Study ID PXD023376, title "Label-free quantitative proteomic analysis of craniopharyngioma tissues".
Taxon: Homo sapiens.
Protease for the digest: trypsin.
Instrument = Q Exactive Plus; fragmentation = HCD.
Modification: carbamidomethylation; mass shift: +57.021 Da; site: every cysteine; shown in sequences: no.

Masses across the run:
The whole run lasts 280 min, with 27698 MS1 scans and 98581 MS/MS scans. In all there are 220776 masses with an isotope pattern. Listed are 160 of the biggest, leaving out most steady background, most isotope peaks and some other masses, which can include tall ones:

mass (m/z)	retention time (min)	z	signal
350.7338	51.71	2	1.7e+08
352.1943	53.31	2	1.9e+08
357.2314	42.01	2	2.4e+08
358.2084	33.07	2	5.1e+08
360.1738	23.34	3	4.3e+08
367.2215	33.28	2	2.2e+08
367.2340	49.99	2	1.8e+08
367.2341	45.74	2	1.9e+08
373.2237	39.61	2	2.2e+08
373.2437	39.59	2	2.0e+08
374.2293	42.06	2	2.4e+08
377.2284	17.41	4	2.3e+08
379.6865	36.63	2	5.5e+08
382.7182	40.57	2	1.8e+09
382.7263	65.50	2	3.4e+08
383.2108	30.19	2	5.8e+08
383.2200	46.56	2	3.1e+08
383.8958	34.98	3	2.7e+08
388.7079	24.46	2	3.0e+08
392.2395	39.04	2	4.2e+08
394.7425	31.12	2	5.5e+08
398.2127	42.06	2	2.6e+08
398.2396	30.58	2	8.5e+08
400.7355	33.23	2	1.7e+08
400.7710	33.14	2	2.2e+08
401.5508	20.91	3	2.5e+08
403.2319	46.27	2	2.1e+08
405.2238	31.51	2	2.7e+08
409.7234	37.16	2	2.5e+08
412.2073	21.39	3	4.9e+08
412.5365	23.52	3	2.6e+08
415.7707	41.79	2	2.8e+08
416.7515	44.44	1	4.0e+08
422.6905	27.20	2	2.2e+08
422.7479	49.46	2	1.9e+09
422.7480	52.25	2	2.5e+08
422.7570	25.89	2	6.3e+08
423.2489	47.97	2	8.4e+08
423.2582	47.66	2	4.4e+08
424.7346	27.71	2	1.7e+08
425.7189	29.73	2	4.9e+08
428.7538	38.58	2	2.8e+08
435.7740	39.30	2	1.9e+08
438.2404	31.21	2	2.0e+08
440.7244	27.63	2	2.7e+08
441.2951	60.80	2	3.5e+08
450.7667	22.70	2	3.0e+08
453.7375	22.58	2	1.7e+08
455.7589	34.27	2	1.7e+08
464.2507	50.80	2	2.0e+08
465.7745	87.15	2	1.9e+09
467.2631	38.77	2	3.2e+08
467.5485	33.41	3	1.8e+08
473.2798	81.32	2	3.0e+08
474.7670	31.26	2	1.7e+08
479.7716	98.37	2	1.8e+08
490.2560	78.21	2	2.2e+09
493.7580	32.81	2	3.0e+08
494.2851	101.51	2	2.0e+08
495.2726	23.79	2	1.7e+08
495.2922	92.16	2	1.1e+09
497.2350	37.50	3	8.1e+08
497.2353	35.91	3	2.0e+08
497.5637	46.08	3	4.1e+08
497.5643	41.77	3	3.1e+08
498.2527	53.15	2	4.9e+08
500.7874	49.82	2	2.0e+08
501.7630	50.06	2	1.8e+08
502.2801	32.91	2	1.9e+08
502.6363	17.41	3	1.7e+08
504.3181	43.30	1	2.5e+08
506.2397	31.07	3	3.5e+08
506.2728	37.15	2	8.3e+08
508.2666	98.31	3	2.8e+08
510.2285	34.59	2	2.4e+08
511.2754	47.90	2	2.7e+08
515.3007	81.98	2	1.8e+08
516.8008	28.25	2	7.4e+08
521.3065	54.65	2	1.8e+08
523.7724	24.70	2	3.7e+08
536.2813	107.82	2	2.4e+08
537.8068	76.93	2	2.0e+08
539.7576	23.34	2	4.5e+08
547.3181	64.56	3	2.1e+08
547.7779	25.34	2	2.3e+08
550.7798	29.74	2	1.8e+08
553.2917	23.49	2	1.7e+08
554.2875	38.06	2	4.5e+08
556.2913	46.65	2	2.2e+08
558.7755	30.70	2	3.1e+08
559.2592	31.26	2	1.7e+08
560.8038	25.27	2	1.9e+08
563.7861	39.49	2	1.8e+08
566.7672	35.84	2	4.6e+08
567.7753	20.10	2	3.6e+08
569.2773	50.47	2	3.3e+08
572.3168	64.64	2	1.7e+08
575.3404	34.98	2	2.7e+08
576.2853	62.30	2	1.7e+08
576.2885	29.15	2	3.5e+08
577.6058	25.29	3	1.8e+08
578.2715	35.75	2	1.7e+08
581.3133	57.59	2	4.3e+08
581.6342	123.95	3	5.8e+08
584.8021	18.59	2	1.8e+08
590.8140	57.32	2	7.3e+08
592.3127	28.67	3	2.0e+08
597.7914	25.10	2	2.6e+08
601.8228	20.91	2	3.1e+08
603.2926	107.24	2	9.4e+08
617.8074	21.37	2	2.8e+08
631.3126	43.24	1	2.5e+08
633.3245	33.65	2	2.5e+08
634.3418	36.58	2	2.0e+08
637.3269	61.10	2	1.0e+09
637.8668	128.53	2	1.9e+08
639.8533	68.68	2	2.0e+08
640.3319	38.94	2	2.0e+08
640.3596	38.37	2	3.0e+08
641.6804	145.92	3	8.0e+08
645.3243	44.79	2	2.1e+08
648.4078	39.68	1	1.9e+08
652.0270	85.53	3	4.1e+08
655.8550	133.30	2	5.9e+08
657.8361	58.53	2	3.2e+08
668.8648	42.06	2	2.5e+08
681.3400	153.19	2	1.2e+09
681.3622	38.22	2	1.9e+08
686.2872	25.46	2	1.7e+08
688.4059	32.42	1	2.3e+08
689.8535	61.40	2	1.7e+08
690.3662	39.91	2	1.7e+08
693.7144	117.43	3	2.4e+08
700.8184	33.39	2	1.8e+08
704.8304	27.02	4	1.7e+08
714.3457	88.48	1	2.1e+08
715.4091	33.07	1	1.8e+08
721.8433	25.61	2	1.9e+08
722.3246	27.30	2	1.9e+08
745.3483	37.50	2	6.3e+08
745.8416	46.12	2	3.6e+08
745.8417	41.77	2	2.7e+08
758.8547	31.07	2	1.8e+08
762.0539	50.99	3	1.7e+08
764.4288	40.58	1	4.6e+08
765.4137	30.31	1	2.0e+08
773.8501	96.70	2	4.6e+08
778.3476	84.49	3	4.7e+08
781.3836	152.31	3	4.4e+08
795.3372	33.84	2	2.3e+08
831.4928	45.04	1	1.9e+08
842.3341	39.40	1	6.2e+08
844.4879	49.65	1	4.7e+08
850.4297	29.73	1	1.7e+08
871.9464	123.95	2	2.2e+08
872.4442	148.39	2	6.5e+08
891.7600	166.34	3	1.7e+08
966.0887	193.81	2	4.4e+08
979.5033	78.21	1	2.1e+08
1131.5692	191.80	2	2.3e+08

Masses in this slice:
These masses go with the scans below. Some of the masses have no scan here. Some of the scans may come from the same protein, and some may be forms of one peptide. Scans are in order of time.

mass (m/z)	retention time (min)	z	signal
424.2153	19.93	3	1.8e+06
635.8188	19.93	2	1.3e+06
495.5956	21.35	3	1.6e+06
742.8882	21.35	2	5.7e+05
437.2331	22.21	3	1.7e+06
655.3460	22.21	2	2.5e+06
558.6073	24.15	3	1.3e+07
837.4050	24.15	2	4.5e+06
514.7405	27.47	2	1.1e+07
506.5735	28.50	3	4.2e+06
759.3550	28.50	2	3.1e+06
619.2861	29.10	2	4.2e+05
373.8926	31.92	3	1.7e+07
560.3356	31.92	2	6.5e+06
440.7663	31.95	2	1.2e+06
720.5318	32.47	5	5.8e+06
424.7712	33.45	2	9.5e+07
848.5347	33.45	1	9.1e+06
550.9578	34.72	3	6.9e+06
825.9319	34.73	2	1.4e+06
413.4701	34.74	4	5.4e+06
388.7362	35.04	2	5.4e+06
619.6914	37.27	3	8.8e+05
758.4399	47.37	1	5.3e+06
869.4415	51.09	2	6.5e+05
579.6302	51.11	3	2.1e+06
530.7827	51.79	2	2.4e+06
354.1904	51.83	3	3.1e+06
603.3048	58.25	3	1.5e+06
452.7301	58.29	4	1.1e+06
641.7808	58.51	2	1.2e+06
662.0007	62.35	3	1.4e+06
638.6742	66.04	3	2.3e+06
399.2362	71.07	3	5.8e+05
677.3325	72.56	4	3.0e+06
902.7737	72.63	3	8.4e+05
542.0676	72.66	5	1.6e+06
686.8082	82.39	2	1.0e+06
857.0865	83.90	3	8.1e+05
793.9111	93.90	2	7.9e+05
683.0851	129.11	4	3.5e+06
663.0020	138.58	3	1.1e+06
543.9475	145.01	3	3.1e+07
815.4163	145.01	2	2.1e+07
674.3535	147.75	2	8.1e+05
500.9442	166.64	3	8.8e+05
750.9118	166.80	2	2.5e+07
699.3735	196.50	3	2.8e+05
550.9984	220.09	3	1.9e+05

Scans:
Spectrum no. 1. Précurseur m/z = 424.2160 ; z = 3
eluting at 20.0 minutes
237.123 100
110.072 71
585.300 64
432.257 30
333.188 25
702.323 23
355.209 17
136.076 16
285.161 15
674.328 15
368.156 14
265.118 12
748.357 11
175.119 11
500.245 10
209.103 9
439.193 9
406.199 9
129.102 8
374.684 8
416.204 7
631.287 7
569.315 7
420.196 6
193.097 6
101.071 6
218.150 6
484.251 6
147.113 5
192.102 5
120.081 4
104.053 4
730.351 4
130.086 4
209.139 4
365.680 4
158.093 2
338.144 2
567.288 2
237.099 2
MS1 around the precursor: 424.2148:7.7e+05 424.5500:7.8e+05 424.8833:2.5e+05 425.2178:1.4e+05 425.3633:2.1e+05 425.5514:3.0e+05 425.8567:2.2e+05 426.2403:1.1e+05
Ranking:
  VRDEMAHVTGR (99%)
Source protein: Protein argonaute-3 (AGO3, Q9H9G7)
Fragment annotation:
m/z 175.119: y1
m/z 333.188: y3
m/z 432.257: y4
m/z 569.315: y5
m/z 285.161: y5 2+
m/z 500.245: b4
m/z 631.287: b5
m/z 702.323: b6
m/z 420.196: b7 2+
m/z 158.093: y1-NH3
m/z 120.081: b2-NH3 2+
m/z 674.328: a6
m/z 104.053: imm(M)
m/z 110.072: imm(H)

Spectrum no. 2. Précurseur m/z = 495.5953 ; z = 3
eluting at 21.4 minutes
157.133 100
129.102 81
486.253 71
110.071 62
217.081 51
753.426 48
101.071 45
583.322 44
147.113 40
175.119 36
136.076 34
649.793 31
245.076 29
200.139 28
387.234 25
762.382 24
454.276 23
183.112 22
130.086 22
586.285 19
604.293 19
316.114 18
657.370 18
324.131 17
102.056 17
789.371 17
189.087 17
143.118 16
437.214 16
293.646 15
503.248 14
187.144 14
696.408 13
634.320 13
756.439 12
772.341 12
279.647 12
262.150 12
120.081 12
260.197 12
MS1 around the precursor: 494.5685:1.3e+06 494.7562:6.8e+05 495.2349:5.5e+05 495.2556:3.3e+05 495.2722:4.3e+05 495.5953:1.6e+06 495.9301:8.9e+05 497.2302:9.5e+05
Ranking:
  KETSGTQGIEGHLK (99%)
Source protein: Isoform 2 of NADH dehydrogenase [ubiquinone] flavoprotein 3, mitochondrial (NDUFV3, P56181-2)
Fragment annotation:
m/z 147.113: y1
m/z 260.197: y2
m/z 454.276: y4
m/z 583.322: y5
m/z 696.408: y6
m/z 753.426: y7
m/z 503.248: b5
m/z 604.293: b6
m/z 789.371: b8
m/z 129.102: y1-H2O
m/z 130.086: y1-NH3
m/z 586.285: b6-H2O
m/z 293.646: b6-H2O 2+
m/z 772.341: b8-NH3
m/z 324.131: EGH internal
m/z 437.214: IEGH internal
m/z 101.071: imm(Q)
m/z 102.056: imm(E)
m/z 110.071: imm(H)

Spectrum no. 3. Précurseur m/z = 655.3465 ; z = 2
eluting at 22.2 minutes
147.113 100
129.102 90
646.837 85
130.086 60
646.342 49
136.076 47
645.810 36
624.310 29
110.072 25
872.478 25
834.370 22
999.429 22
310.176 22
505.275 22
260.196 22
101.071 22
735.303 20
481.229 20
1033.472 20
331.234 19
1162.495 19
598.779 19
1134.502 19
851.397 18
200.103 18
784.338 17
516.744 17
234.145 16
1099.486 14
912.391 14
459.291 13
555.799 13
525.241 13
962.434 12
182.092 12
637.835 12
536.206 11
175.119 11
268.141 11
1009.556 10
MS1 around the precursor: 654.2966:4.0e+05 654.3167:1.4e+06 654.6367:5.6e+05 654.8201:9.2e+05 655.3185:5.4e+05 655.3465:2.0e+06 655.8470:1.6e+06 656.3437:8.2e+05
Ranking:
  QATHDQAVQALK (99%)
Source protein: Beta-2-syntrophin (SNTB2, Q13425)
Fragment annotation:
m/z 147.113: y1
m/z 260.196: y2
m/z 331.234: y3
m/z 459.291: y4
m/z 872.478: y8
m/z 505.275: y9 2+
m/z 555.799: y10 2+
m/z 200.103: b2
m/z 851.397: b8
m/z 129.102: y1-H2O
m/z 130.086: y1-NH3
m/z 182.092: b2-H2O
m/z 536.206: b5-NH3
m/z 735.303: b7-NH3
m/z 834.370: b8-NH3
m/z 962.434: b9-NH3
m/z 481.229: b9-H2O 2+
m/z 1033.472: b10-NH3
m/z 516.744: b10-H2O 2+
m/z 101.071: a1
m/z 646.342: precursor-H2O 2+
m/z 646.837: precursor-NH3 2+
m/z 110.072: imm(H)

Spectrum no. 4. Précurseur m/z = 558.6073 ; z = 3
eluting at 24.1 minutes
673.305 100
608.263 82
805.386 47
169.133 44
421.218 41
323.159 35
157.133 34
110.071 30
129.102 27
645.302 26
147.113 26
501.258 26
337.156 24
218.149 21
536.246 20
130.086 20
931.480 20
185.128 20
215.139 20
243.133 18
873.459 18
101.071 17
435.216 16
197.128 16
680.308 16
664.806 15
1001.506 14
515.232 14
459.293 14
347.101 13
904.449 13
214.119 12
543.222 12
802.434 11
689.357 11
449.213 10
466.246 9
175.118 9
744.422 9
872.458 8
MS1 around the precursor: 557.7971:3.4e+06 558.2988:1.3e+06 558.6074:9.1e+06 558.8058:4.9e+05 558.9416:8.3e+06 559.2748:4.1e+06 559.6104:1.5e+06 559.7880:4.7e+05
Ranking:
  RYESHPVCADLQAK (99%)
Source protein: MICOS complex subunit MIC19 (CHCHD3, Q9NX63)
Fragment annotation:
m/z 147.113: y1
m/z 218.149: y2
m/z 459.293: y4
m/z 805.386: y7
m/z 904.449: y8
m/z 1001.506: y9
m/z 501.258: y9 2+
m/z 449.213: b3
m/z 536.246: b4
m/z 673.305: b5
m/z 337.156: b5 2+
m/z 435.216: b7 2+
m/z 515.232: b8 2+
m/z 608.263: b10 2+
m/z 664.806: b11 2+
m/z 129.102: y1-H2O
m/z 130.086: y1-NH3
m/z 421.218: a3
m/z 169.133: PV-CO internal
m/z 197.128: PV internal
m/z 347.101: CAD internal
m/z 543.222: PVCAD internal
m/z 101.071: imm(Q)
m/z 110.071: imm(H)

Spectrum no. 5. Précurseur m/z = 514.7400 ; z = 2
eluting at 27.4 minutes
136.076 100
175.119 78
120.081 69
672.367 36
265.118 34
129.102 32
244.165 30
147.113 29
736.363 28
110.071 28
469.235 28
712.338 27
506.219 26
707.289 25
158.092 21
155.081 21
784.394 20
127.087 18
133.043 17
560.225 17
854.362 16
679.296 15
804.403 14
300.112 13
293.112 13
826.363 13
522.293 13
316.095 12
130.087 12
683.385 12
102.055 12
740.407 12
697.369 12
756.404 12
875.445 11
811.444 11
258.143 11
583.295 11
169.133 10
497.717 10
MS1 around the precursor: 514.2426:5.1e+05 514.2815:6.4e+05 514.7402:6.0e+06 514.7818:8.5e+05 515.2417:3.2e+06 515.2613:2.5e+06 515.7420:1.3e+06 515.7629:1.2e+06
Ranking:
  CRENFFR (99%)
Source protein: Laminin subunit gamma-1 (LAMC1, P11047)
Fragment annotation:
m/z 175.119: y1
m/z 583.295: y4
m/z 712.338: y5
m/z 560.225: b4
m/z 707.289: b5
m/z 854.362: b6
m/z 158.092: y1-NH3
m/z 300.112: b2-NH3
m/z 133.043: a1
m/z 679.296: a5
m/z 826.363: a6
m/z 506.219: precursor-NH3 2+
m/z 102.055: imm(E)
m/z 120.081: imm(F)

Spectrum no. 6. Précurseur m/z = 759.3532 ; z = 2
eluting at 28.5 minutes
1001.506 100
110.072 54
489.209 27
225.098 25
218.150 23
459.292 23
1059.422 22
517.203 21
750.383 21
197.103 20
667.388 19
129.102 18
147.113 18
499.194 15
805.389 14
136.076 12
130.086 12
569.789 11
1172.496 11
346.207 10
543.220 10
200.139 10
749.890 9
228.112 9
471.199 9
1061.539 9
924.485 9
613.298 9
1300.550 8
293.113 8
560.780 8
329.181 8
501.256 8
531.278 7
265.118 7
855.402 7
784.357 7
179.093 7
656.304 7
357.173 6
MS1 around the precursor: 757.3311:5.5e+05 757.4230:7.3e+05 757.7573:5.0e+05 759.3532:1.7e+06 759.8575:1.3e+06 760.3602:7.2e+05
Compared with scan 4, this peptide measures about 156.11 Da lighter. Recurring here: that scan's y1, y2, y4, y7, y9 and y9 2+. Shifted by that mass: scan 4's b3 to 293.113 (b2 here), b5 to 517.203 (b4 here).
Ranking:
  YESHPVCADLQAK (99%)
Source protein: MICOS complex subunit MIC19 (CHCHD3, Q9NX63)
Fragment annotation:
m/z 147.113: y1
m/z 218.150: y2
m/z 346.207: y3
m/z 459.292: y4
m/z 805.389: y7
m/z 1001.506: y9
m/z 501.256: y9 2+
m/z 569.789: y10 2+
m/z 613.298: y11 2+
m/z 293.113: b2
m/z 517.203: b4
m/z 357.173: b6 2+
m/z 1059.422: b9
m/z 1172.496: b10
m/z 1300.550: b11
m/z 129.102: y1-H2O
m/z 130.086: y1-NH3
m/z 200.139: y2-H2O
m/z 329.181: y3-NH3
m/z 560.780: y10-H2O 2+
m/z 499.194: b4-H2O
m/z 265.118: a2
m/z 489.209: a4
m/z 197.103: SH-CO internal
m/z 225.098: SH internal
m/z 543.220: PVCAD internal
m/z 656.304: PVCADL internal
m/z 110.072: imm(H)
m/z 136.076: imm(Y)

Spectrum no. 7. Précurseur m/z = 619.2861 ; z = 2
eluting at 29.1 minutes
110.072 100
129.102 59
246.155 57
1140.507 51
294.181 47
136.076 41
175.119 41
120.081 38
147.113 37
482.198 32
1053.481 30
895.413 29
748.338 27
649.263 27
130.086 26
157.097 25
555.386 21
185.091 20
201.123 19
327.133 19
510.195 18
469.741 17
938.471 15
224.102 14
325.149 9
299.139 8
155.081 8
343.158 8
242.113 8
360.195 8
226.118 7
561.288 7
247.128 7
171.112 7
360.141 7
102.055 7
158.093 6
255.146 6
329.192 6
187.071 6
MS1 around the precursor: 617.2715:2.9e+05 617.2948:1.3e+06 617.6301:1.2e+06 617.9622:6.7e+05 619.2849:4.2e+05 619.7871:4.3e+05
Ranking:
  PSGTFVQCDAR (99%)
Source protein: Proteasome subunit alpha type-5 (PSMA5, P28066)
Fragment annotation:
m/z 175.119: y1
m/z 246.155: y2
m/z 748.338: y6
m/z 895.413: y7
m/z 1053.481: y9
m/z 1140.507: y10
m/z 185.091: b2
m/z 242.113: b3
m/z 343.158: b4
m/z 158.093: y1-NH3
m/z 224.102: b3-H2O
m/z 325.149: b4-H2O
m/z 157.097: a2
m/z 187.071: DA internal
m/z 120.081: imm(F)

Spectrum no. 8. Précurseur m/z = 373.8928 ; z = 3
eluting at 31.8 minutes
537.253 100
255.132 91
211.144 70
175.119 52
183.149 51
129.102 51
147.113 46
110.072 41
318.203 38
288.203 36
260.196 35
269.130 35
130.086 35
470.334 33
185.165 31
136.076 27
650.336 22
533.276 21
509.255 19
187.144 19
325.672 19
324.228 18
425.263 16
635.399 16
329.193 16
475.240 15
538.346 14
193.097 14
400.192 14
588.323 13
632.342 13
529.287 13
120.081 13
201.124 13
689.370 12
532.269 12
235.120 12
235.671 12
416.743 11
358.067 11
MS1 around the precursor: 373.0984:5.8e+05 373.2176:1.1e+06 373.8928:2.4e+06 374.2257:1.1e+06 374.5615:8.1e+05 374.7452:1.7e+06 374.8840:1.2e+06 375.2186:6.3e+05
Ranking:
  DRQHLPLIK (99%)
Source protein: Fibrinogen alpha chain (FGA, P02671)
Fragment annotation:
m/z 147.113: y1
m/z 260.196: y2
m/z 187.144: y3 2+
m/z 470.334: y4
m/z 235.671: y4 2+
m/z 400.192: b3
m/z 537.253: b4
m/z 269.130: b4 2+
m/z 650.336: b5
m/z 325.672: b5 2+
m/z 129.102: y1-H2O
m/z 130.086: y1-NH3
m/z 509.255: a4
m/z 324.228: LPL internal
m/z 110.072: imm(H)

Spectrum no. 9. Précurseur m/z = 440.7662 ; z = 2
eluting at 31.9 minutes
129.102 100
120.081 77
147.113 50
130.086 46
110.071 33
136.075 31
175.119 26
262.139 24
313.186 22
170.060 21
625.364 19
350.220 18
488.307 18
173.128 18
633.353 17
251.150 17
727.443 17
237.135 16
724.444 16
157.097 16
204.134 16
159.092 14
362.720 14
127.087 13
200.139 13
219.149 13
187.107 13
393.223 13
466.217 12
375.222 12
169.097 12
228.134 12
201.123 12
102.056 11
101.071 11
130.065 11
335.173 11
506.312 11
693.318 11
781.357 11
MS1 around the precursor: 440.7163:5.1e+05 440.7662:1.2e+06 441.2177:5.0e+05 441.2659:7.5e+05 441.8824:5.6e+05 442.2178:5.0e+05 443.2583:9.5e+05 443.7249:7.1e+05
Ranking:
  GVVHLIDK (99%)
Source protein: Transforming growth factor-beta-induced protein ig-h3 (TGFBI, Q15582)
Fragment annotation:
m/z 147.113: y1
m/z 262.139: y2
m/z 375.222: y3
m/z 488.307: y4
m/z 625.364: y5
m/z 313.186: y5 2+
m/z 362.720: y6 2+
m/z 157.097: b2
m/z 393.223: b4
m/z 506.312: b5
m/z 130.086: y1-NH3
m/z 129.102: a2
m/z 237.135: VH internal
m/z 251.150: HL internal
m/z 350.220: VHL internal
m/z 110.071: imm(H)

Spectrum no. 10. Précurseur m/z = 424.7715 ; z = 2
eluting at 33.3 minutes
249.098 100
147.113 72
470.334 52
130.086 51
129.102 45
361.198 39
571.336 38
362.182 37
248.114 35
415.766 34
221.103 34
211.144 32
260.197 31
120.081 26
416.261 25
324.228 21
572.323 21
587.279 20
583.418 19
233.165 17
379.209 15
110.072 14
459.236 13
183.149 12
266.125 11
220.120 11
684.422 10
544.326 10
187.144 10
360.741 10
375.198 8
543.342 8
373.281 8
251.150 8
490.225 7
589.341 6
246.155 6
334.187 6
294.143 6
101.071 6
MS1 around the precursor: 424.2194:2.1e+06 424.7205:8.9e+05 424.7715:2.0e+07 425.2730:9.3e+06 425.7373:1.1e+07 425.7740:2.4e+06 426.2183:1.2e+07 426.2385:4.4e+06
Compared with scan 8, the neutral mass is about 271.13 Da lighter. Recurring here: scan 8's y1, y2 and y4. Moved by the same mass: scan 8's b4 to 266.125 (b2 here), b5 to 379.209 (b3 here).
Ranking:
  QHLPLIK (99%)
Source protein: Fibrinogen alpha chain (FGA, P02671)
Fragment annotation:
m/z 147.113: y1
m/z 260.197: y2
m/z 373.281: y3
m/z 470.334: y4
m/z 583.418: y5
m/z 360.741: y6 2+
m/z 266.125: b2
m/z 379.209: b3
m/z 589.341: b5
m/z 129.102: y1-H2O
m/z 130.086: y1-NH3
m/z 248.114: b2-H2O
m/z 249.098: b2-NH3
m/z 361.198: b3-H2O
m/z 362.182: b3-NH3
m/z 459.236: b4-NH3
m/z 571.336: b5-H2O
m/z 572.323: b5-NH3
m/z 684.422: b6-H2O
m/z 101.071: a1
m/z 415.766: precursor-H2O 2+
m/z 416.261: precursor-NH3 2+
m/z 183.149: LP-CO internal
m/z 211.144: LP internal
m/z 251.150: HL internal
m/z 324.228: LPL internal
m/z 110.072: imm(H)

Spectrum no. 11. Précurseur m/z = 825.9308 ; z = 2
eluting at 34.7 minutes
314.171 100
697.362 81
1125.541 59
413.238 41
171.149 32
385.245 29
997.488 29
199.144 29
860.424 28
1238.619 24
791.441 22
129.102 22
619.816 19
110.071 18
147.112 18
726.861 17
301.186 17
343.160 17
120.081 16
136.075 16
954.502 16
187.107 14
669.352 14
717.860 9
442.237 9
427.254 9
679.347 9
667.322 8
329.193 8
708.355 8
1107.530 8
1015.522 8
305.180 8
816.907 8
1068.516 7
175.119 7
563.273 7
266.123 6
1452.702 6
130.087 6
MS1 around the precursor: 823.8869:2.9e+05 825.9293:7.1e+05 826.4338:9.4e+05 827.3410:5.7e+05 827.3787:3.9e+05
Ranking:
  VVDVIGAHYPGTHSAK (99%)
Source protein: Galactocerebrosidase (GALC, P54803)
Fragment annotation:
m/z 147.112: y1
m/z 305.180: y3
m/z 442.237: y4
m/z 697.362: y7
m/z 860.424: y8
m/z 997.488: y9
m/z 1068.516: y10
m/z 1125.541: y11
m/z 563.273: y11 2+
m/z 1238.619: y12
m/z 619.816: y12 2+
m/z 669.352: y13 2+
m/z 1452.702: y14
m/z 726.861: y14 2+
m/z 199.144: b2
m/z 314.171: b3
m/z 413.238: b4
m/z 791.441: b8
m/z 954.502: b9
m/z 129.102: y1-H2O
m/z 130.087: y1-NH3
m/z 679.347: y7-H2O
m/z 1107.530: y11-H2O
m/z 717.860: y14-H2O 2+
m/z 708.355: b14-H2O 2+
m/z 171.149: a2
m/z 385.245: a4
m/z 266.123: GAH internal
m/z 427.254: VDVI internal
m/z 110.071: imm(H)
m/z 136.075: imm(Y)

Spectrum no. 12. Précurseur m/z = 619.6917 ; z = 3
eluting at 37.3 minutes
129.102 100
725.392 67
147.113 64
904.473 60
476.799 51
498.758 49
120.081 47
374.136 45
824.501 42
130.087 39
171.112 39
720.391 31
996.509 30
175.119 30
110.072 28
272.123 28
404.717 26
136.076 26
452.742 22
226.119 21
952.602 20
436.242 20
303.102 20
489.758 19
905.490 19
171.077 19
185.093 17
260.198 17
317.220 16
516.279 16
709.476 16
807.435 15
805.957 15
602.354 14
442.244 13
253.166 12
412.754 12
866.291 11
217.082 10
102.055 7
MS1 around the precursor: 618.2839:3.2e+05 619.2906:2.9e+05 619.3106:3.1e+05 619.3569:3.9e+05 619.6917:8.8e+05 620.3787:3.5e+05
Ranking: no peptide assigned

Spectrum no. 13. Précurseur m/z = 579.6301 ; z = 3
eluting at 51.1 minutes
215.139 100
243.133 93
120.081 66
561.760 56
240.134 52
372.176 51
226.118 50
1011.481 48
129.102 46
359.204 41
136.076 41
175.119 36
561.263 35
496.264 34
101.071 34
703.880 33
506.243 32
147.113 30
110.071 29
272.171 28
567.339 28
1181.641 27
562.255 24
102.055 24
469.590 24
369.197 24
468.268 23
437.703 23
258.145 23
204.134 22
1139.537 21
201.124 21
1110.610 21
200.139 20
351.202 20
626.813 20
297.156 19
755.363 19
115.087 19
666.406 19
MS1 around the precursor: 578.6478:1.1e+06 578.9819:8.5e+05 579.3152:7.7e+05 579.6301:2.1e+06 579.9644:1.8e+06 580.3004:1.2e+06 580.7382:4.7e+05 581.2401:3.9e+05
Ranking:
  LEELIQGAQCVHSPR (99%)
Source protein: Superkiller complex protein 2 (SKIC2, Q15477)
Fragment annotation:
m/z 175.119: y1
m/z 272.171: y2
m/z 359.204: y3
m/z 496.264: y4
m/z 755.363: y6
m/z 1011.481: y9
m/z 506.243: y9 2+
m/z 1139.537: y10
m/z 626.813: y11 2+
m/z 243.133: b2
m/z 372.176: b3
m/z 561.263: y10-H2O 2+
m/z 561.760: y10-NH3 2+
m/z 215.139: a2
m/z 101.071: imm(Q)
m/z 102.055: imm(E)
m/z 110.071: imm(H)

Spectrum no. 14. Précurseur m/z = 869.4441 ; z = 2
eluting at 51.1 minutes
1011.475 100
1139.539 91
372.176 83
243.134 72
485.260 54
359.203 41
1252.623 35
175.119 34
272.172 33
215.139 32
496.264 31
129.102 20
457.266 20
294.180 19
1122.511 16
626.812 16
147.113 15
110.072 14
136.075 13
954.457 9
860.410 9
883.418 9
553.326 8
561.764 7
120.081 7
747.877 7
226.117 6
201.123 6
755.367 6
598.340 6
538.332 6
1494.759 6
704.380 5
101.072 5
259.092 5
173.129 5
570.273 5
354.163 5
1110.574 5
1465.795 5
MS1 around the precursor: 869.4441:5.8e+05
Ranking:
  LEELIQGAQCVHSPR selected as M+1 (99%)
Source protein: Superkiller complex protein 2 (SKIC2, Q15477)
Fragment annotation:
m/z 175.119: y1
m/z 272.172: y2
m/z 359.203: y3
m/z 496.264: y4
m/z 755.367: y6
m/z 883.418: y7
m/z 954.457: y8
m/z 1011.475: y9
m/z 1139.539: y10
m/z 570.273: y10 2+
m/z 1252.623: y11
m/z 626.812: y11 2+
m/z 1494.759: y13
m/z 747.877: y13 2+
m/z 243.134: b2
m/z 372.176: b3
m/z 485.260: b4
m/z 598.340: b5
m/z 1122.511: y10-NH3
m/z 561.764: y10-NH3 2+
m/z 354.163: b3-H2O
m/z 215.139: a2
m/z 457.266: a4
m/z 259.092: EE internal
m/z 101.072: imm(Q)
m/z 110.072: imm(H)

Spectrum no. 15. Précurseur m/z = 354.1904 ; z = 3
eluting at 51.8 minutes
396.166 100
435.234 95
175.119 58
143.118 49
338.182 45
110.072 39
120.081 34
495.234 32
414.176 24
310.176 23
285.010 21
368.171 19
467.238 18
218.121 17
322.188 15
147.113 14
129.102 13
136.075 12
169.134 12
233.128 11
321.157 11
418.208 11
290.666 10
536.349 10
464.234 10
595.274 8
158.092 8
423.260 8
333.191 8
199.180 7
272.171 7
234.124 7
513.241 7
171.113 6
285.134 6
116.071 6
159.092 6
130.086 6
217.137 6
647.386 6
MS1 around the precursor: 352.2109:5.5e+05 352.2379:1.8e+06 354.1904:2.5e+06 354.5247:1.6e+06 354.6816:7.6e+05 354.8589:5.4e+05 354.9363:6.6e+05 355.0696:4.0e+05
Ranking:
  EFHVLPYR (99%)
Source protein: Protein odr-4 homolog (ODR4, Q5SWX8)
Fragment annotation:
m/z 175.119: y1
m/z 338.182: y2
m/z 435.234: y3
m/z 218.121: y3 2+
m/z 647.386: y5
m/z 414.176: b3
m/z 513.241: b4
m/z 158.092: y1-NH3
m/z 321.157: y2-NH3
m/z 418.208: y3-NH3
m/z 396.166: b3-H2O
m/z 495.234: b4-H2O
m/z 285.134: FH internal
m/z 110.072: imm(H)
m/z 120.081: imm(F)
m/z 136.075: imm(Y)

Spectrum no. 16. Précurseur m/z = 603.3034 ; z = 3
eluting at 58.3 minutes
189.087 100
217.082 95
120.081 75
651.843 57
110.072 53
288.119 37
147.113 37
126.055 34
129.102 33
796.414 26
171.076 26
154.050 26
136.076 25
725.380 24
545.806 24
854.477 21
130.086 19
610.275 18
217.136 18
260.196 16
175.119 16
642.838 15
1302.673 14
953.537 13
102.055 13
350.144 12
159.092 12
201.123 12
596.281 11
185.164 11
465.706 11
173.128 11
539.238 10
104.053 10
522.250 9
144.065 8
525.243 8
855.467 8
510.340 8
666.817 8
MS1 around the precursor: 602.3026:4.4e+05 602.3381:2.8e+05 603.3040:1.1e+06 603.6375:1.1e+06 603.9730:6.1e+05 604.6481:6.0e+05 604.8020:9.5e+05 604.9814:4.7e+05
Ranking:
  SEAAFPDHVDTQHLIK (99%)
Source protein: Tetratricopeptide repeat protein 8 (TTC8, Q8TAM2)
Fragment annotation:
m/z 147.113: y1
m/z 260.196: y2
m/z 510.340: y4
m/z 854.477: y7
m/z 953.537: y8
m/z 545.806: y9 2+
m/z 1302.673: y11
m/z 651.843: y11 2+
m/z 725.380: y12 2+
m/z 796.414: y14 2+
m/z 217.082: b2
m/z 288.119: b3
m/z 129.102: y1-H2O
m/z 130.086: y1-NH3
m/z 642.838: y11-H2O 2+
m/z 189.087: a2
m/z 350.144: PDH internal
m/z 102.055: imm(E)
m/z 110.072: imm(H)
m/z 120.081: imm(F)

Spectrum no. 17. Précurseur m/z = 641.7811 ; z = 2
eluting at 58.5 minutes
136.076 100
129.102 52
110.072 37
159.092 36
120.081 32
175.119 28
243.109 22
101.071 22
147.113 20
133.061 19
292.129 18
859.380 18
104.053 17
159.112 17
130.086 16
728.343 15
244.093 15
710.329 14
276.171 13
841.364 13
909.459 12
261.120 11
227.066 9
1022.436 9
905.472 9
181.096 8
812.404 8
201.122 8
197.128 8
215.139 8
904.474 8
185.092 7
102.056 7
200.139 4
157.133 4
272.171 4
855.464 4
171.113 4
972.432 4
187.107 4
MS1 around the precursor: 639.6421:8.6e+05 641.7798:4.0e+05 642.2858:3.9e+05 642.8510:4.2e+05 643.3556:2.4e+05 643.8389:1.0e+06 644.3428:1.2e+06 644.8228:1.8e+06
Ranking:
  HGMTLTSMYQN (85%)
Source protein: Transforming growth factor-beta-induced protein ig-h3 (TGFBI, Q15582)
Fragment annotation:
m/z 133.061: y1
m/z 261.120: y2
m/z 728.343: b7
m/z 859.380: b8
m/z 1022.436: b9
m/z 243.109: y2-H2O
m/z 244.093: y2-NH3
m/z 710.329: b7-H2O
m/z 841.364: b8-H2O
m/z 197.128: TL-H2O internal
m/z 215.139: TL internal
m/z 292.129: YQ internal
m/z 101.071: imm(Q)
m/z 104.053: imm(M)
m/z 110.072: imm(H)
m/z 136.076: imm(Y)

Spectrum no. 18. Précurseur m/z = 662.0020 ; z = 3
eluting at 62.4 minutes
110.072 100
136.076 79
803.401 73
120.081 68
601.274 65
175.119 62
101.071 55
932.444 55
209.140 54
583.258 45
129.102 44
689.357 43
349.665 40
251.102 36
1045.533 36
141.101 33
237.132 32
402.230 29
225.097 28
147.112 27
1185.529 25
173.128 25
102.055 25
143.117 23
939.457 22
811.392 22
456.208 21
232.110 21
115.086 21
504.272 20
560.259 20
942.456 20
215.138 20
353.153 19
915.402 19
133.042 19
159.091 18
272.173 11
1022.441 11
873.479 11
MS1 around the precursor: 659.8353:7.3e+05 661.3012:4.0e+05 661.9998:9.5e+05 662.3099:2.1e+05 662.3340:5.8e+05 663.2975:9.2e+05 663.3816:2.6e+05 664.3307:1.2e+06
Ranking:
  SHQTFPLQLENGQTVER (99%)
Source protein: Protein argonaute-3 (AGO3, Q9H9G7)
Fragment annotation:
m/z 175.119: y1
m/z 504.272: y4
m/z 689.357: y6
m/z 803.401: y7
m/z 932.444: y8
m/z 1045.533: y9
m/z 225.097: b2
m/z 353.153: b3
m/z 601.274: b5
m/z 349.665: b6 2+
m/z 939.457: b8
m/z 915.402: y8-NH3
m/z 583.258: b5-H2O
m/z 101.071: imm(Q)
m/z 102.055: imm(E)
m/z 110.072: imm(H)
m/z 120.081: imm(F)

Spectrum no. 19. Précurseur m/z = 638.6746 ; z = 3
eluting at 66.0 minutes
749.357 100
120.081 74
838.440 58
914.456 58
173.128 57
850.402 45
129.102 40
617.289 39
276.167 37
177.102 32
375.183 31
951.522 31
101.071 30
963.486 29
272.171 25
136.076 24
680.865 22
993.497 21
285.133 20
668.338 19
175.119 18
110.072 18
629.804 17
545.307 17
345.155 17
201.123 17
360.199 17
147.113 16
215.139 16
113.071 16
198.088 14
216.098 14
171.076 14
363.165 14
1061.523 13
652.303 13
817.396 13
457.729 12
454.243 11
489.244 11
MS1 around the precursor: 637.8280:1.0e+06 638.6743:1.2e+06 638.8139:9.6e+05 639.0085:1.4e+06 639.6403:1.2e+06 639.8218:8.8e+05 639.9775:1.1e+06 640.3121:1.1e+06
Ranking:
  AGAKPDQIGIITPYEGQR (99%)
Source protein: Regulator of nonsense transcripts 1 (UPF1, Q92900)
Fragment annotation:
m/z 175.119: y1
m/z 360.199: y3
m/z 489.244: y4
m/z 652.303: y5
m/z 749.357: y6
m/z 375.183: y6 2+
m/z 850.402: y7
m/z 963.486: y8
m/z 668.338: b7
m/z 838.440: b9
m/z 951.522: b10
m/z 101.071: a2
m/z 136.076: imm(Y)
Likely also present: QSFPSLPEDTR/2 at m/z 638.81, with b2 216.098, y2 276.167, b3 363.165, y5 617.289, y8 914.456, y9 1061.523

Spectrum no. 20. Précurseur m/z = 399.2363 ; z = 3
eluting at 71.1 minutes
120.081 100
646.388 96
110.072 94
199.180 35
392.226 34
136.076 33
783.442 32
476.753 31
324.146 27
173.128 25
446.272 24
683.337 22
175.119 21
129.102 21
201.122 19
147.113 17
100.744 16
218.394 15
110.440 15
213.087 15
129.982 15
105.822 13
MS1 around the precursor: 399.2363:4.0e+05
Ranking:
  ILWHSLALSR (90%)
Source protein: BBSome complex member BBS5 (BBS5, Q8N3I7)
Fragment annotation:
m/z 175.119: y1
m/z 446.272: y4
m/z 646.388: y6
m/z 783.442: y7
m/z 392.226: y7 2+
m/z 476.753: y8-NH3 2+
m/z 199.180: a2
m/z 173.128: SL-CO internal
m/z 201.122: SL internal
m/z 324.146: WH internal
m/z 110.072: imm(H)

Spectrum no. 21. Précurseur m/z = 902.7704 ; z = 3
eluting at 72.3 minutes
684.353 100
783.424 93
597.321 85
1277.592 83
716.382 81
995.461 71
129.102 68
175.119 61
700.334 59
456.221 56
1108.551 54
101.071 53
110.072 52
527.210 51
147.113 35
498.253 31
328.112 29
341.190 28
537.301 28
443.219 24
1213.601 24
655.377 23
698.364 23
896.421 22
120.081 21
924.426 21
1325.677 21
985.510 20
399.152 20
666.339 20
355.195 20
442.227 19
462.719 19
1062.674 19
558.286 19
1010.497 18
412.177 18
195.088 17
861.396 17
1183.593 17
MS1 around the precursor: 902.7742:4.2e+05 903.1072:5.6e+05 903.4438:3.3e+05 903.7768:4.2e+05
Ranking:
  KENALVQMADGNQAQLAMSHLN(+0.98)GHK (90%)
Source protein: Polypyrimidine tract-binding protein 1 (PTBP1, P26599)
Fragment annotation:
m/z 147.113: y1
m/z 341.190: y3
m/z 456.221: y4
m/z 924.426: y8
m/z 462.719: y8 2+
m/z 995.461: y9
m/z 1108.551: y10
m/z 861.396: y16 2+
m/z 443.219: b4
m/z 655.377: b6
m/z 783.424: b7
m/z 985.510: b9
m/z 700.334: b13 2+
m/z 129.102: y1-H2O
m/z 101.071: imm(Q)
m/z 110.072: imm(H)

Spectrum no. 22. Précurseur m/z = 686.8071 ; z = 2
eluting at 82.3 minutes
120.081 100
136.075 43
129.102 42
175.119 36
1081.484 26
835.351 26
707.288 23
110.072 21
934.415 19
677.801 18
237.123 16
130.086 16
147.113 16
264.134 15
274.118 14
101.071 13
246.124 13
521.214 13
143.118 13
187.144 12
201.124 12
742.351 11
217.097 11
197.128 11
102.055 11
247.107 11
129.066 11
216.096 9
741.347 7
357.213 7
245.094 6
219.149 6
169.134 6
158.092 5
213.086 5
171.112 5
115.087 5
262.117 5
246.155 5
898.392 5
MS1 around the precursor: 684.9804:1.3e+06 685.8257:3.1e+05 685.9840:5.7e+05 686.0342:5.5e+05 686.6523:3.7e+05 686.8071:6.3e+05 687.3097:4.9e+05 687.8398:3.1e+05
Ranking:
  QYFVQWCADR (99%)
Source protein: Deoxynucleoside triphosphate triphosphohydrolase SAMHD1 (SAMHD1, Q9Y3Z3)
Fragment annotation:
m/z 175.119: y1
m/z 521.214: y4
m/z 707.288: y5
m/z 835.351: y6
m/z 934.415: y7
m/z 1081.484: y8
m/z 158.092: y1-NH3
m/z 274.118: b2-H2O
m/z 101.071: a1
m/z 264.134: a2
m/z 677.801: precursor-H2O 2+
m/z 120.081: imm(F)
m/z 136.075: imm(Y)

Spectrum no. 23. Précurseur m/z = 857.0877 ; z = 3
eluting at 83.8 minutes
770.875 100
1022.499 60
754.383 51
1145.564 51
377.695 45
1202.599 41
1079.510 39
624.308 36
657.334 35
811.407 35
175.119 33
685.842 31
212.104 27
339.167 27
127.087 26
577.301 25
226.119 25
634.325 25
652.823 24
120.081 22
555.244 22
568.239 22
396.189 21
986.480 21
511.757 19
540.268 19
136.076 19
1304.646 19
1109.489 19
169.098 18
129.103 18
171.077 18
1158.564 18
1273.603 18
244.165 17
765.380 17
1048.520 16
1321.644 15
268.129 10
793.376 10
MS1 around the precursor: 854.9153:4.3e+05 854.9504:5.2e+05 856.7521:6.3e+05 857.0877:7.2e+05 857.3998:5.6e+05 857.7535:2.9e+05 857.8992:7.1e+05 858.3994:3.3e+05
Ranking: unknown

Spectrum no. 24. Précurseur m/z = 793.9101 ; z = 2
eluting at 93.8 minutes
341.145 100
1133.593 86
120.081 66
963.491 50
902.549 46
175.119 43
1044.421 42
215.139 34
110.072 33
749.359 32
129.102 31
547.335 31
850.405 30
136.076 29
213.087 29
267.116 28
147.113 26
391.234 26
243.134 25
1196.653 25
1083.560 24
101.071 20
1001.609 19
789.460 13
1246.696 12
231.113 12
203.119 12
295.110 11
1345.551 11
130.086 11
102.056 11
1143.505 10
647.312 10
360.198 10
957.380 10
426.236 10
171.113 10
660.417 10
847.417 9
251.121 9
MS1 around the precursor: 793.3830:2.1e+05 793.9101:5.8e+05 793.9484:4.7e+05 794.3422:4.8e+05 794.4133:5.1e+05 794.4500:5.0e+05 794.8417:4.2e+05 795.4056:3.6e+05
Compared with scan 19, this peptide measures about 327.20 Da lighter. Recurring here: that scan's y1, y3, y6, y7 and y8. Shifted by that mass: scan 19's b7 to 341.145 (b3 here).
Ranking:
  PDQIGIITPYEGQR (99%)
Source protein: Regulator of nonsense transcripts 1 (UPF1, Q92900)
Fragment annotation:
m/z 175.119: y1
m/z 360.198: y3
m/z 749.359: y6
m/z 850.405: y7
m/z 963.491: y8
m/z 1133.593: y10
m/z 213.087: b2
m/z 341.145: b3
m/z 101.071: imm(Q)
m/z 102.056: imm(E)
m/z 136.076: imm(Y)

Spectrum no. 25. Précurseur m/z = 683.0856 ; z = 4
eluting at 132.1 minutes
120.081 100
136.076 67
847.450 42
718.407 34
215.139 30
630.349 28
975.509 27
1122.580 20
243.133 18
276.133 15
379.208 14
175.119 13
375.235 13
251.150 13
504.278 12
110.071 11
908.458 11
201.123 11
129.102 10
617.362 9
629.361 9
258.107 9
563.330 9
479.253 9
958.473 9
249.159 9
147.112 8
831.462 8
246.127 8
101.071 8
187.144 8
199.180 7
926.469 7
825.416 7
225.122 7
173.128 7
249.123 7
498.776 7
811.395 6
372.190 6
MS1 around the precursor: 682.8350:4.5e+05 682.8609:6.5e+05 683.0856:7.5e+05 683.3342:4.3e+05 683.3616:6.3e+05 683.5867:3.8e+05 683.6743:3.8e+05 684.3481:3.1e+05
Ranking: no confident match

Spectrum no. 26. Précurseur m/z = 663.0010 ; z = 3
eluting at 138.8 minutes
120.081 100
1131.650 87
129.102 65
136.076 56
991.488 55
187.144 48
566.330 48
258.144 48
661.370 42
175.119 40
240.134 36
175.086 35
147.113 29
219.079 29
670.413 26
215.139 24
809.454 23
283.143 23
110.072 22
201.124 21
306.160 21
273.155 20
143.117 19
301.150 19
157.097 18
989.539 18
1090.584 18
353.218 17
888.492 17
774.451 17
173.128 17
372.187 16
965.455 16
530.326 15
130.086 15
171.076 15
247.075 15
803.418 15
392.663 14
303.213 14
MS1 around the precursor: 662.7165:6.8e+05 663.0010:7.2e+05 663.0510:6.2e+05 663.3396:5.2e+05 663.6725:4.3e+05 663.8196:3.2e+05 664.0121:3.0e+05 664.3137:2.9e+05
Ranking:
  NN(+0.98)KDSHSLTTNIMEILR (55%)
  N(+0.98)NKDSHSLTTNIMEILR (40%)
Source protein: Fibrinogen alpha chain (FGA, P02671)
Fragment annotation (top candidate):
m/z 175.119: y1
m/z 530.326: y4
m/z 661.370: y5
m/z 774.451: y6
m/z 888.492: y7
m/z 989.539: y8
m/z 1090.584: y9
m/z 392.663: b7 2+
m/z 171.076: b3-NH3 2+
m/z 110.072: imm(H)

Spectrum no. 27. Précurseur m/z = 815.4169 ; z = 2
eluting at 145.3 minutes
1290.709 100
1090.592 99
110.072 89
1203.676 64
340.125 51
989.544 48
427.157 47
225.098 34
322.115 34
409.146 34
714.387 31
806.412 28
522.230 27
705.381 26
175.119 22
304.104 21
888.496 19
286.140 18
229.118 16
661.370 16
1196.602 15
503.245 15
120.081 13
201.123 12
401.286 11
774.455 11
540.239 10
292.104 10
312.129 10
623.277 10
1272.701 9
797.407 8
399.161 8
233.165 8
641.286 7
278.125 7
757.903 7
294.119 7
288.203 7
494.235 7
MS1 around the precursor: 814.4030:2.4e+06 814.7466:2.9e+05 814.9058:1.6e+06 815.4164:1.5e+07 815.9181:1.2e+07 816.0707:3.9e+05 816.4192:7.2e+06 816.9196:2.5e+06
Ranking:
  DSHSLTTNIMEILR (99%)
Source protein: Fibrinogen alpha chain (FGA, P02671)
Fragment annotation:
m/z 175.119: y1
m/z 288.203: y2
m/z 401.286: y3
m/z 661.370: y5
m/z 774.455: y6
m/z 888.496: y7
m/z 989.544: y8
m/z 1090.592: y9
m/z 1203.676: y10
m/z 1290.709: y11
m/z 714.387: y12 2+
m/z 757.903: y13 2+
m/z 340.125: b3
m/z 427.157: b4
m/z 540.239: b5
m/z 641.286: b6
m/z 1272.701: y11-H2O
m/z 705.381: y12-H2O 2+
m/z 322.115: b3-H2O
m/z 409.146: b4-H2O
m/z 522.230: b5-H2O
m/z 623.277: b6-H2O
m/z 312.129: a3
m/z 399.161: a4
m/z 806.412: precursor-H2O 2+
m/z 201.123: SL internal
m/z 225.098: SH internal
m/z 110.072: imm(H)

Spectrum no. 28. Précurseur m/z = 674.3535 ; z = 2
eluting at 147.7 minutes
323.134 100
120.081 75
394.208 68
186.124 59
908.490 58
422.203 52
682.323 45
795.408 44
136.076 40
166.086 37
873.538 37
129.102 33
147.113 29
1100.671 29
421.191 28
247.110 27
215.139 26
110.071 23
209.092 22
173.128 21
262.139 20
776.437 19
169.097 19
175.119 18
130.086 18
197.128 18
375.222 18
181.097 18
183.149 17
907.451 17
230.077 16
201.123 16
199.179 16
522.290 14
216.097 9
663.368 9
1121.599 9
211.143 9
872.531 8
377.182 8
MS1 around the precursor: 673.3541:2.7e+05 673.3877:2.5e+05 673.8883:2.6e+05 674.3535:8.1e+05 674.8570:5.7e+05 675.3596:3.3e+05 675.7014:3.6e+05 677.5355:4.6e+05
Ranking:
  EPNVLICFIDK (99%)
Source protein: HLA class II histocompatibility antigen, DR alpha chain (HLA-DRA, P01903)
Fragment annotation:
m/z 147.113: y1
m/z 262.139: y2
m/z 375.222: y3
m/z 522.290: y4
m/z 682.323: y5
m/z 795.408: y6
m/z 908.490: y7
m/z 1121.599: y9
m/z 129.102: y1-H2O
m/z 130.086: y1-NH3
m/z 209.092: b2-H2O
m/z 323.134: b3-H2O
m/z 422.203: b4-H2O
m/z 421.191: ICF internal
m/z 120.081: imm(F)

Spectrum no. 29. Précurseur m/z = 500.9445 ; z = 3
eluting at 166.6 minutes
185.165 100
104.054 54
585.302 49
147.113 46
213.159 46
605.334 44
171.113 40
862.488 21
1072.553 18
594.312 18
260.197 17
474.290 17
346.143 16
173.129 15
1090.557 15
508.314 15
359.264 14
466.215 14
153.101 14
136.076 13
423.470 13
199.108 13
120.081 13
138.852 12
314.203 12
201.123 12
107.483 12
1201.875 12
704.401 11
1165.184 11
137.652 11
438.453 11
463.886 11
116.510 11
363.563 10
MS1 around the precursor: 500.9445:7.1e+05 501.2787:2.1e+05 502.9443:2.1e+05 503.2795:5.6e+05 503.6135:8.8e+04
Ranking:
  VLTPPMGTVMDVLK (99%)
Source protein: Transforming growth factor-beta-induced protein ig-h3 (TGFBI, Q15582)
Fragment annotation:
m/z 147.113: y1
m/z 260.197: y2
m/z 359.264: y3
m/z 474.290: y4
m/z 605.334: y5
m/z 704.401: y6
m/z 1090.557: y10
m/z 594.312: y11 2+
m/z 213.159: b2
m/z 314.203: b3
m/z 508.314: b5
m/z 1072.553: y10-H2O
m/z 585.302: y11-H2O 2+
m/z 185.165: a2
m/z 171.113: TP-CO internal
m/z 173.129: TV-CO internal
m/z 199.108: TP internal
m/z 201.123: TV internal
m/z 346.143: VMD internal
m/z 104.054: imm(M)

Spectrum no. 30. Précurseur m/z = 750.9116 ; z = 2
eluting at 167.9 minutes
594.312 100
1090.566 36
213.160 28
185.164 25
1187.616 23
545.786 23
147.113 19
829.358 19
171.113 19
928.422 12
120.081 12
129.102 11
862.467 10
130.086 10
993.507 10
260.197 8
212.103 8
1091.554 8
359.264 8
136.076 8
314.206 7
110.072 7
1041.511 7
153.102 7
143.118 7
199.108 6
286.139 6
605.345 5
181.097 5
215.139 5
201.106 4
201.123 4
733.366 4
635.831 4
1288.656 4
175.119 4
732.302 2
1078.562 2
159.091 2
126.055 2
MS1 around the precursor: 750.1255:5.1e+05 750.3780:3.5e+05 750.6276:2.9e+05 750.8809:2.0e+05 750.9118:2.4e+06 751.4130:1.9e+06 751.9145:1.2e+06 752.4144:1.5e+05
Same neutral mass as scan 29, in a different charge state. The peaks in common include scan 29's b2, b3, y1, y2, y3, y10 and y11 2+.
Ranking:
  VLTPPMGTVMDVLK (99%)
Source protein: Transforming growth factor-beta-induced protein ig-h3 (TGFBI, Q15582)
Fragment annotation:
m/z 147.113: y1
m/z 260.197: y2
m/z 359.264: y3
m/z 862.467: y8
m/z 993.507: y9
m/z 1090.566: y10
m/z 545.786: y10 2+
m/z 1187.616: y11
m/z 594.312: y11 2+
m/z 1288.656: y12
m/z 213.160: b2
m/z 314.206: b3
m/z 129.102: y1-H2O
m/z 130.086: y1-NH3
m/z 635.831: y12-H2O 2+
m/z 185.164: a2
m/z 171.113: TP-CO internal
m/z 181.097: TP-H2O internal
m/z 199.108: TP internal
m/z 201.123: TV internal
m/z 215.139: LT internal

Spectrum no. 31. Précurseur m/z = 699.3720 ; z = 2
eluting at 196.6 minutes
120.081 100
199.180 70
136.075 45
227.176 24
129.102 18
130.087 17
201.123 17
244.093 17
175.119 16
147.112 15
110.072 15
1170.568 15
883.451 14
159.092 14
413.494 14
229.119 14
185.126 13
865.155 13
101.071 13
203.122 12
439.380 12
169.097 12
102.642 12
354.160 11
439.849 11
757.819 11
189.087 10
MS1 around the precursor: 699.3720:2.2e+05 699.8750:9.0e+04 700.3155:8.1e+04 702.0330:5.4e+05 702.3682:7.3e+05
Ranking: none found

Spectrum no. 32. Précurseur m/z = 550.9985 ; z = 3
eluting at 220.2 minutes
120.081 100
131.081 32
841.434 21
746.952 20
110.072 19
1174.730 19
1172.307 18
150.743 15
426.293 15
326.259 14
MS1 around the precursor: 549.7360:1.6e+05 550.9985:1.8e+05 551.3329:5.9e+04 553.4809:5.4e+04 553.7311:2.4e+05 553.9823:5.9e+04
Ranking: unassigned

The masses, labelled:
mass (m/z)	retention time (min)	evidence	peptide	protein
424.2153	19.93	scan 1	VRDEMAHVTGR	AGO3
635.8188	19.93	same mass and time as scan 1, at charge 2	VRDEMAHVTGR	AGO3
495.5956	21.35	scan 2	KETSGTQGIEGHLK	NDUFV3
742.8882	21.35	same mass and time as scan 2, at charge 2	KETSGTQGIEGHLK	NDUFV3
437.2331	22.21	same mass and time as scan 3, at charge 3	QATHDQAVQALK	SNTB2
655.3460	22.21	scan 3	QATHDQAVQALK	SNTB2
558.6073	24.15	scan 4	RYESHPVCADLQAK	CHCHD3
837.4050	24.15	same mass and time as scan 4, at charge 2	RYESHPVCADLQAK	CHCHD3
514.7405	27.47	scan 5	CRENFFR	LAMC1
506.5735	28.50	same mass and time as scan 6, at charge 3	YESHPVCADLQAK	CHCHD3
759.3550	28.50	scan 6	YESHPVCADLQAK	CHCHD3
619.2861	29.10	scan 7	PSGTFVQCDAR	PSMA5
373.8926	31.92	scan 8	DRQHLPLIK	FGA
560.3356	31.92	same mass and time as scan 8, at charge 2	DRQHLPLIK	FGA
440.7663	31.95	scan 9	GVVHLIDK	TGFBI
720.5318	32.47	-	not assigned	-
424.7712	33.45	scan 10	QHLPLIK	FGA
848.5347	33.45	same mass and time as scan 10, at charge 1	QHLPLIK	FGA
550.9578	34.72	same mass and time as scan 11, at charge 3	VVDVIGAHYPGTHSAK	GALC
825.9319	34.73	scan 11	VVDVIGAHYPGTHSAK	GALC
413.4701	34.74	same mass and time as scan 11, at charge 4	VVDVIGAHYPGTHSAK	GALC
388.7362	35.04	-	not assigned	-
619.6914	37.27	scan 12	not assigned	-
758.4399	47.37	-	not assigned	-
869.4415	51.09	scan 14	LEELIQGAQCVHSPR selected as M+1	SKIC2
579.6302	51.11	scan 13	LEELIQGAQCVHSPR	SKIC2
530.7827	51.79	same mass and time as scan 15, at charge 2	EFHVLPYR	ODR4
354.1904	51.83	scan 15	EFHVLPYR	ODR4
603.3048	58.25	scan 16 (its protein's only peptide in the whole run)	SEAAFPDHVDTQHLIK	TTC8 (rests on one peptide)
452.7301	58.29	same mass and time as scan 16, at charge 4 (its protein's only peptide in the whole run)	SEAAFPDHVDTQHLIK	TTC8 (rests on one peptide)
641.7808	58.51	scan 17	HGMTLTSMYQN	TGFBI
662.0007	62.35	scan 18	SHQTFPLQLENGQTVER	AGO3
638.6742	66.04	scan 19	AGAKPDQIGIITPYEGQR	UPF1
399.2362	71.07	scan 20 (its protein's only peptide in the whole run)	ILWHSLALSR	BBS5 (rests on one peptide)
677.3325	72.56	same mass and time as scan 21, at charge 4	KENALVQMADGNQAQLAMSHLN(+0.98)GHK	PTBP1
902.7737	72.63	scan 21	KENALVQMADGNQAQLAMSHLN(+0.98)GHK	PTBP1
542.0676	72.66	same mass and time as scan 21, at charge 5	KENALVQMADGNQAQLAMSHLN(+0.98)GHK	PTBP1
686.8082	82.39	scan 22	QYFVQWCADR	SAMHD1
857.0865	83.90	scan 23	not assigned	-
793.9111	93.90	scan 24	PDQIGIITPYEGQR	UPF1
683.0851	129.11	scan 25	not assigned	-
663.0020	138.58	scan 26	NN(+0.98)KDSHSLTTNIMEILR (site uncertain)	FGA
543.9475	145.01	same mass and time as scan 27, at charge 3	DSHSLTTNIMEILR	FGA
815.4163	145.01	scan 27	DSHSLTTNIMEILR	FGA
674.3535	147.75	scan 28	EPNVLICFIDK	HLA-DRA
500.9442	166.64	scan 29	VLTPPMGTVMDVLK	TGFBI
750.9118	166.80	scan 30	VLTPPMGTVMDVLK	TGFBI
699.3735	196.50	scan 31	not assigned	-
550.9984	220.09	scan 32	not assigned	-

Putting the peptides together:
- Scans 1 and 18: 2 peptides of Protein argonaute-3 (AGO3, Q9H9G7). These scans cover residues 291-307 and 402-412 of its 860 residues.
- Scans 4 and 6: 2 peptides of MICOS complex subunit MIC19 (CHCHD3, Q9NX63). These scans cover residues 176-189 of its 227 residues.
- Scans 8, 10, 26 and 27: 4 peptides of Fibrinogen alpha chain (FGA, P02671). These scans cover residues 98-114 and 217-225 of its 866 residues.
- Scans 9, 17, 29 and 30: 3 peptides of Transforming growth factor-beta-induced protein ig-h3 (TGFBI, Q15582). These scans cover residues 187-197, 227-234 and 497-510 of its 683 residues.
- Scans 19 and 24: 2 peptides of Regulator of nonsense transcripts 1 (UPF1, Q92900). These scans cover residues 794-811 of its 1129 residues.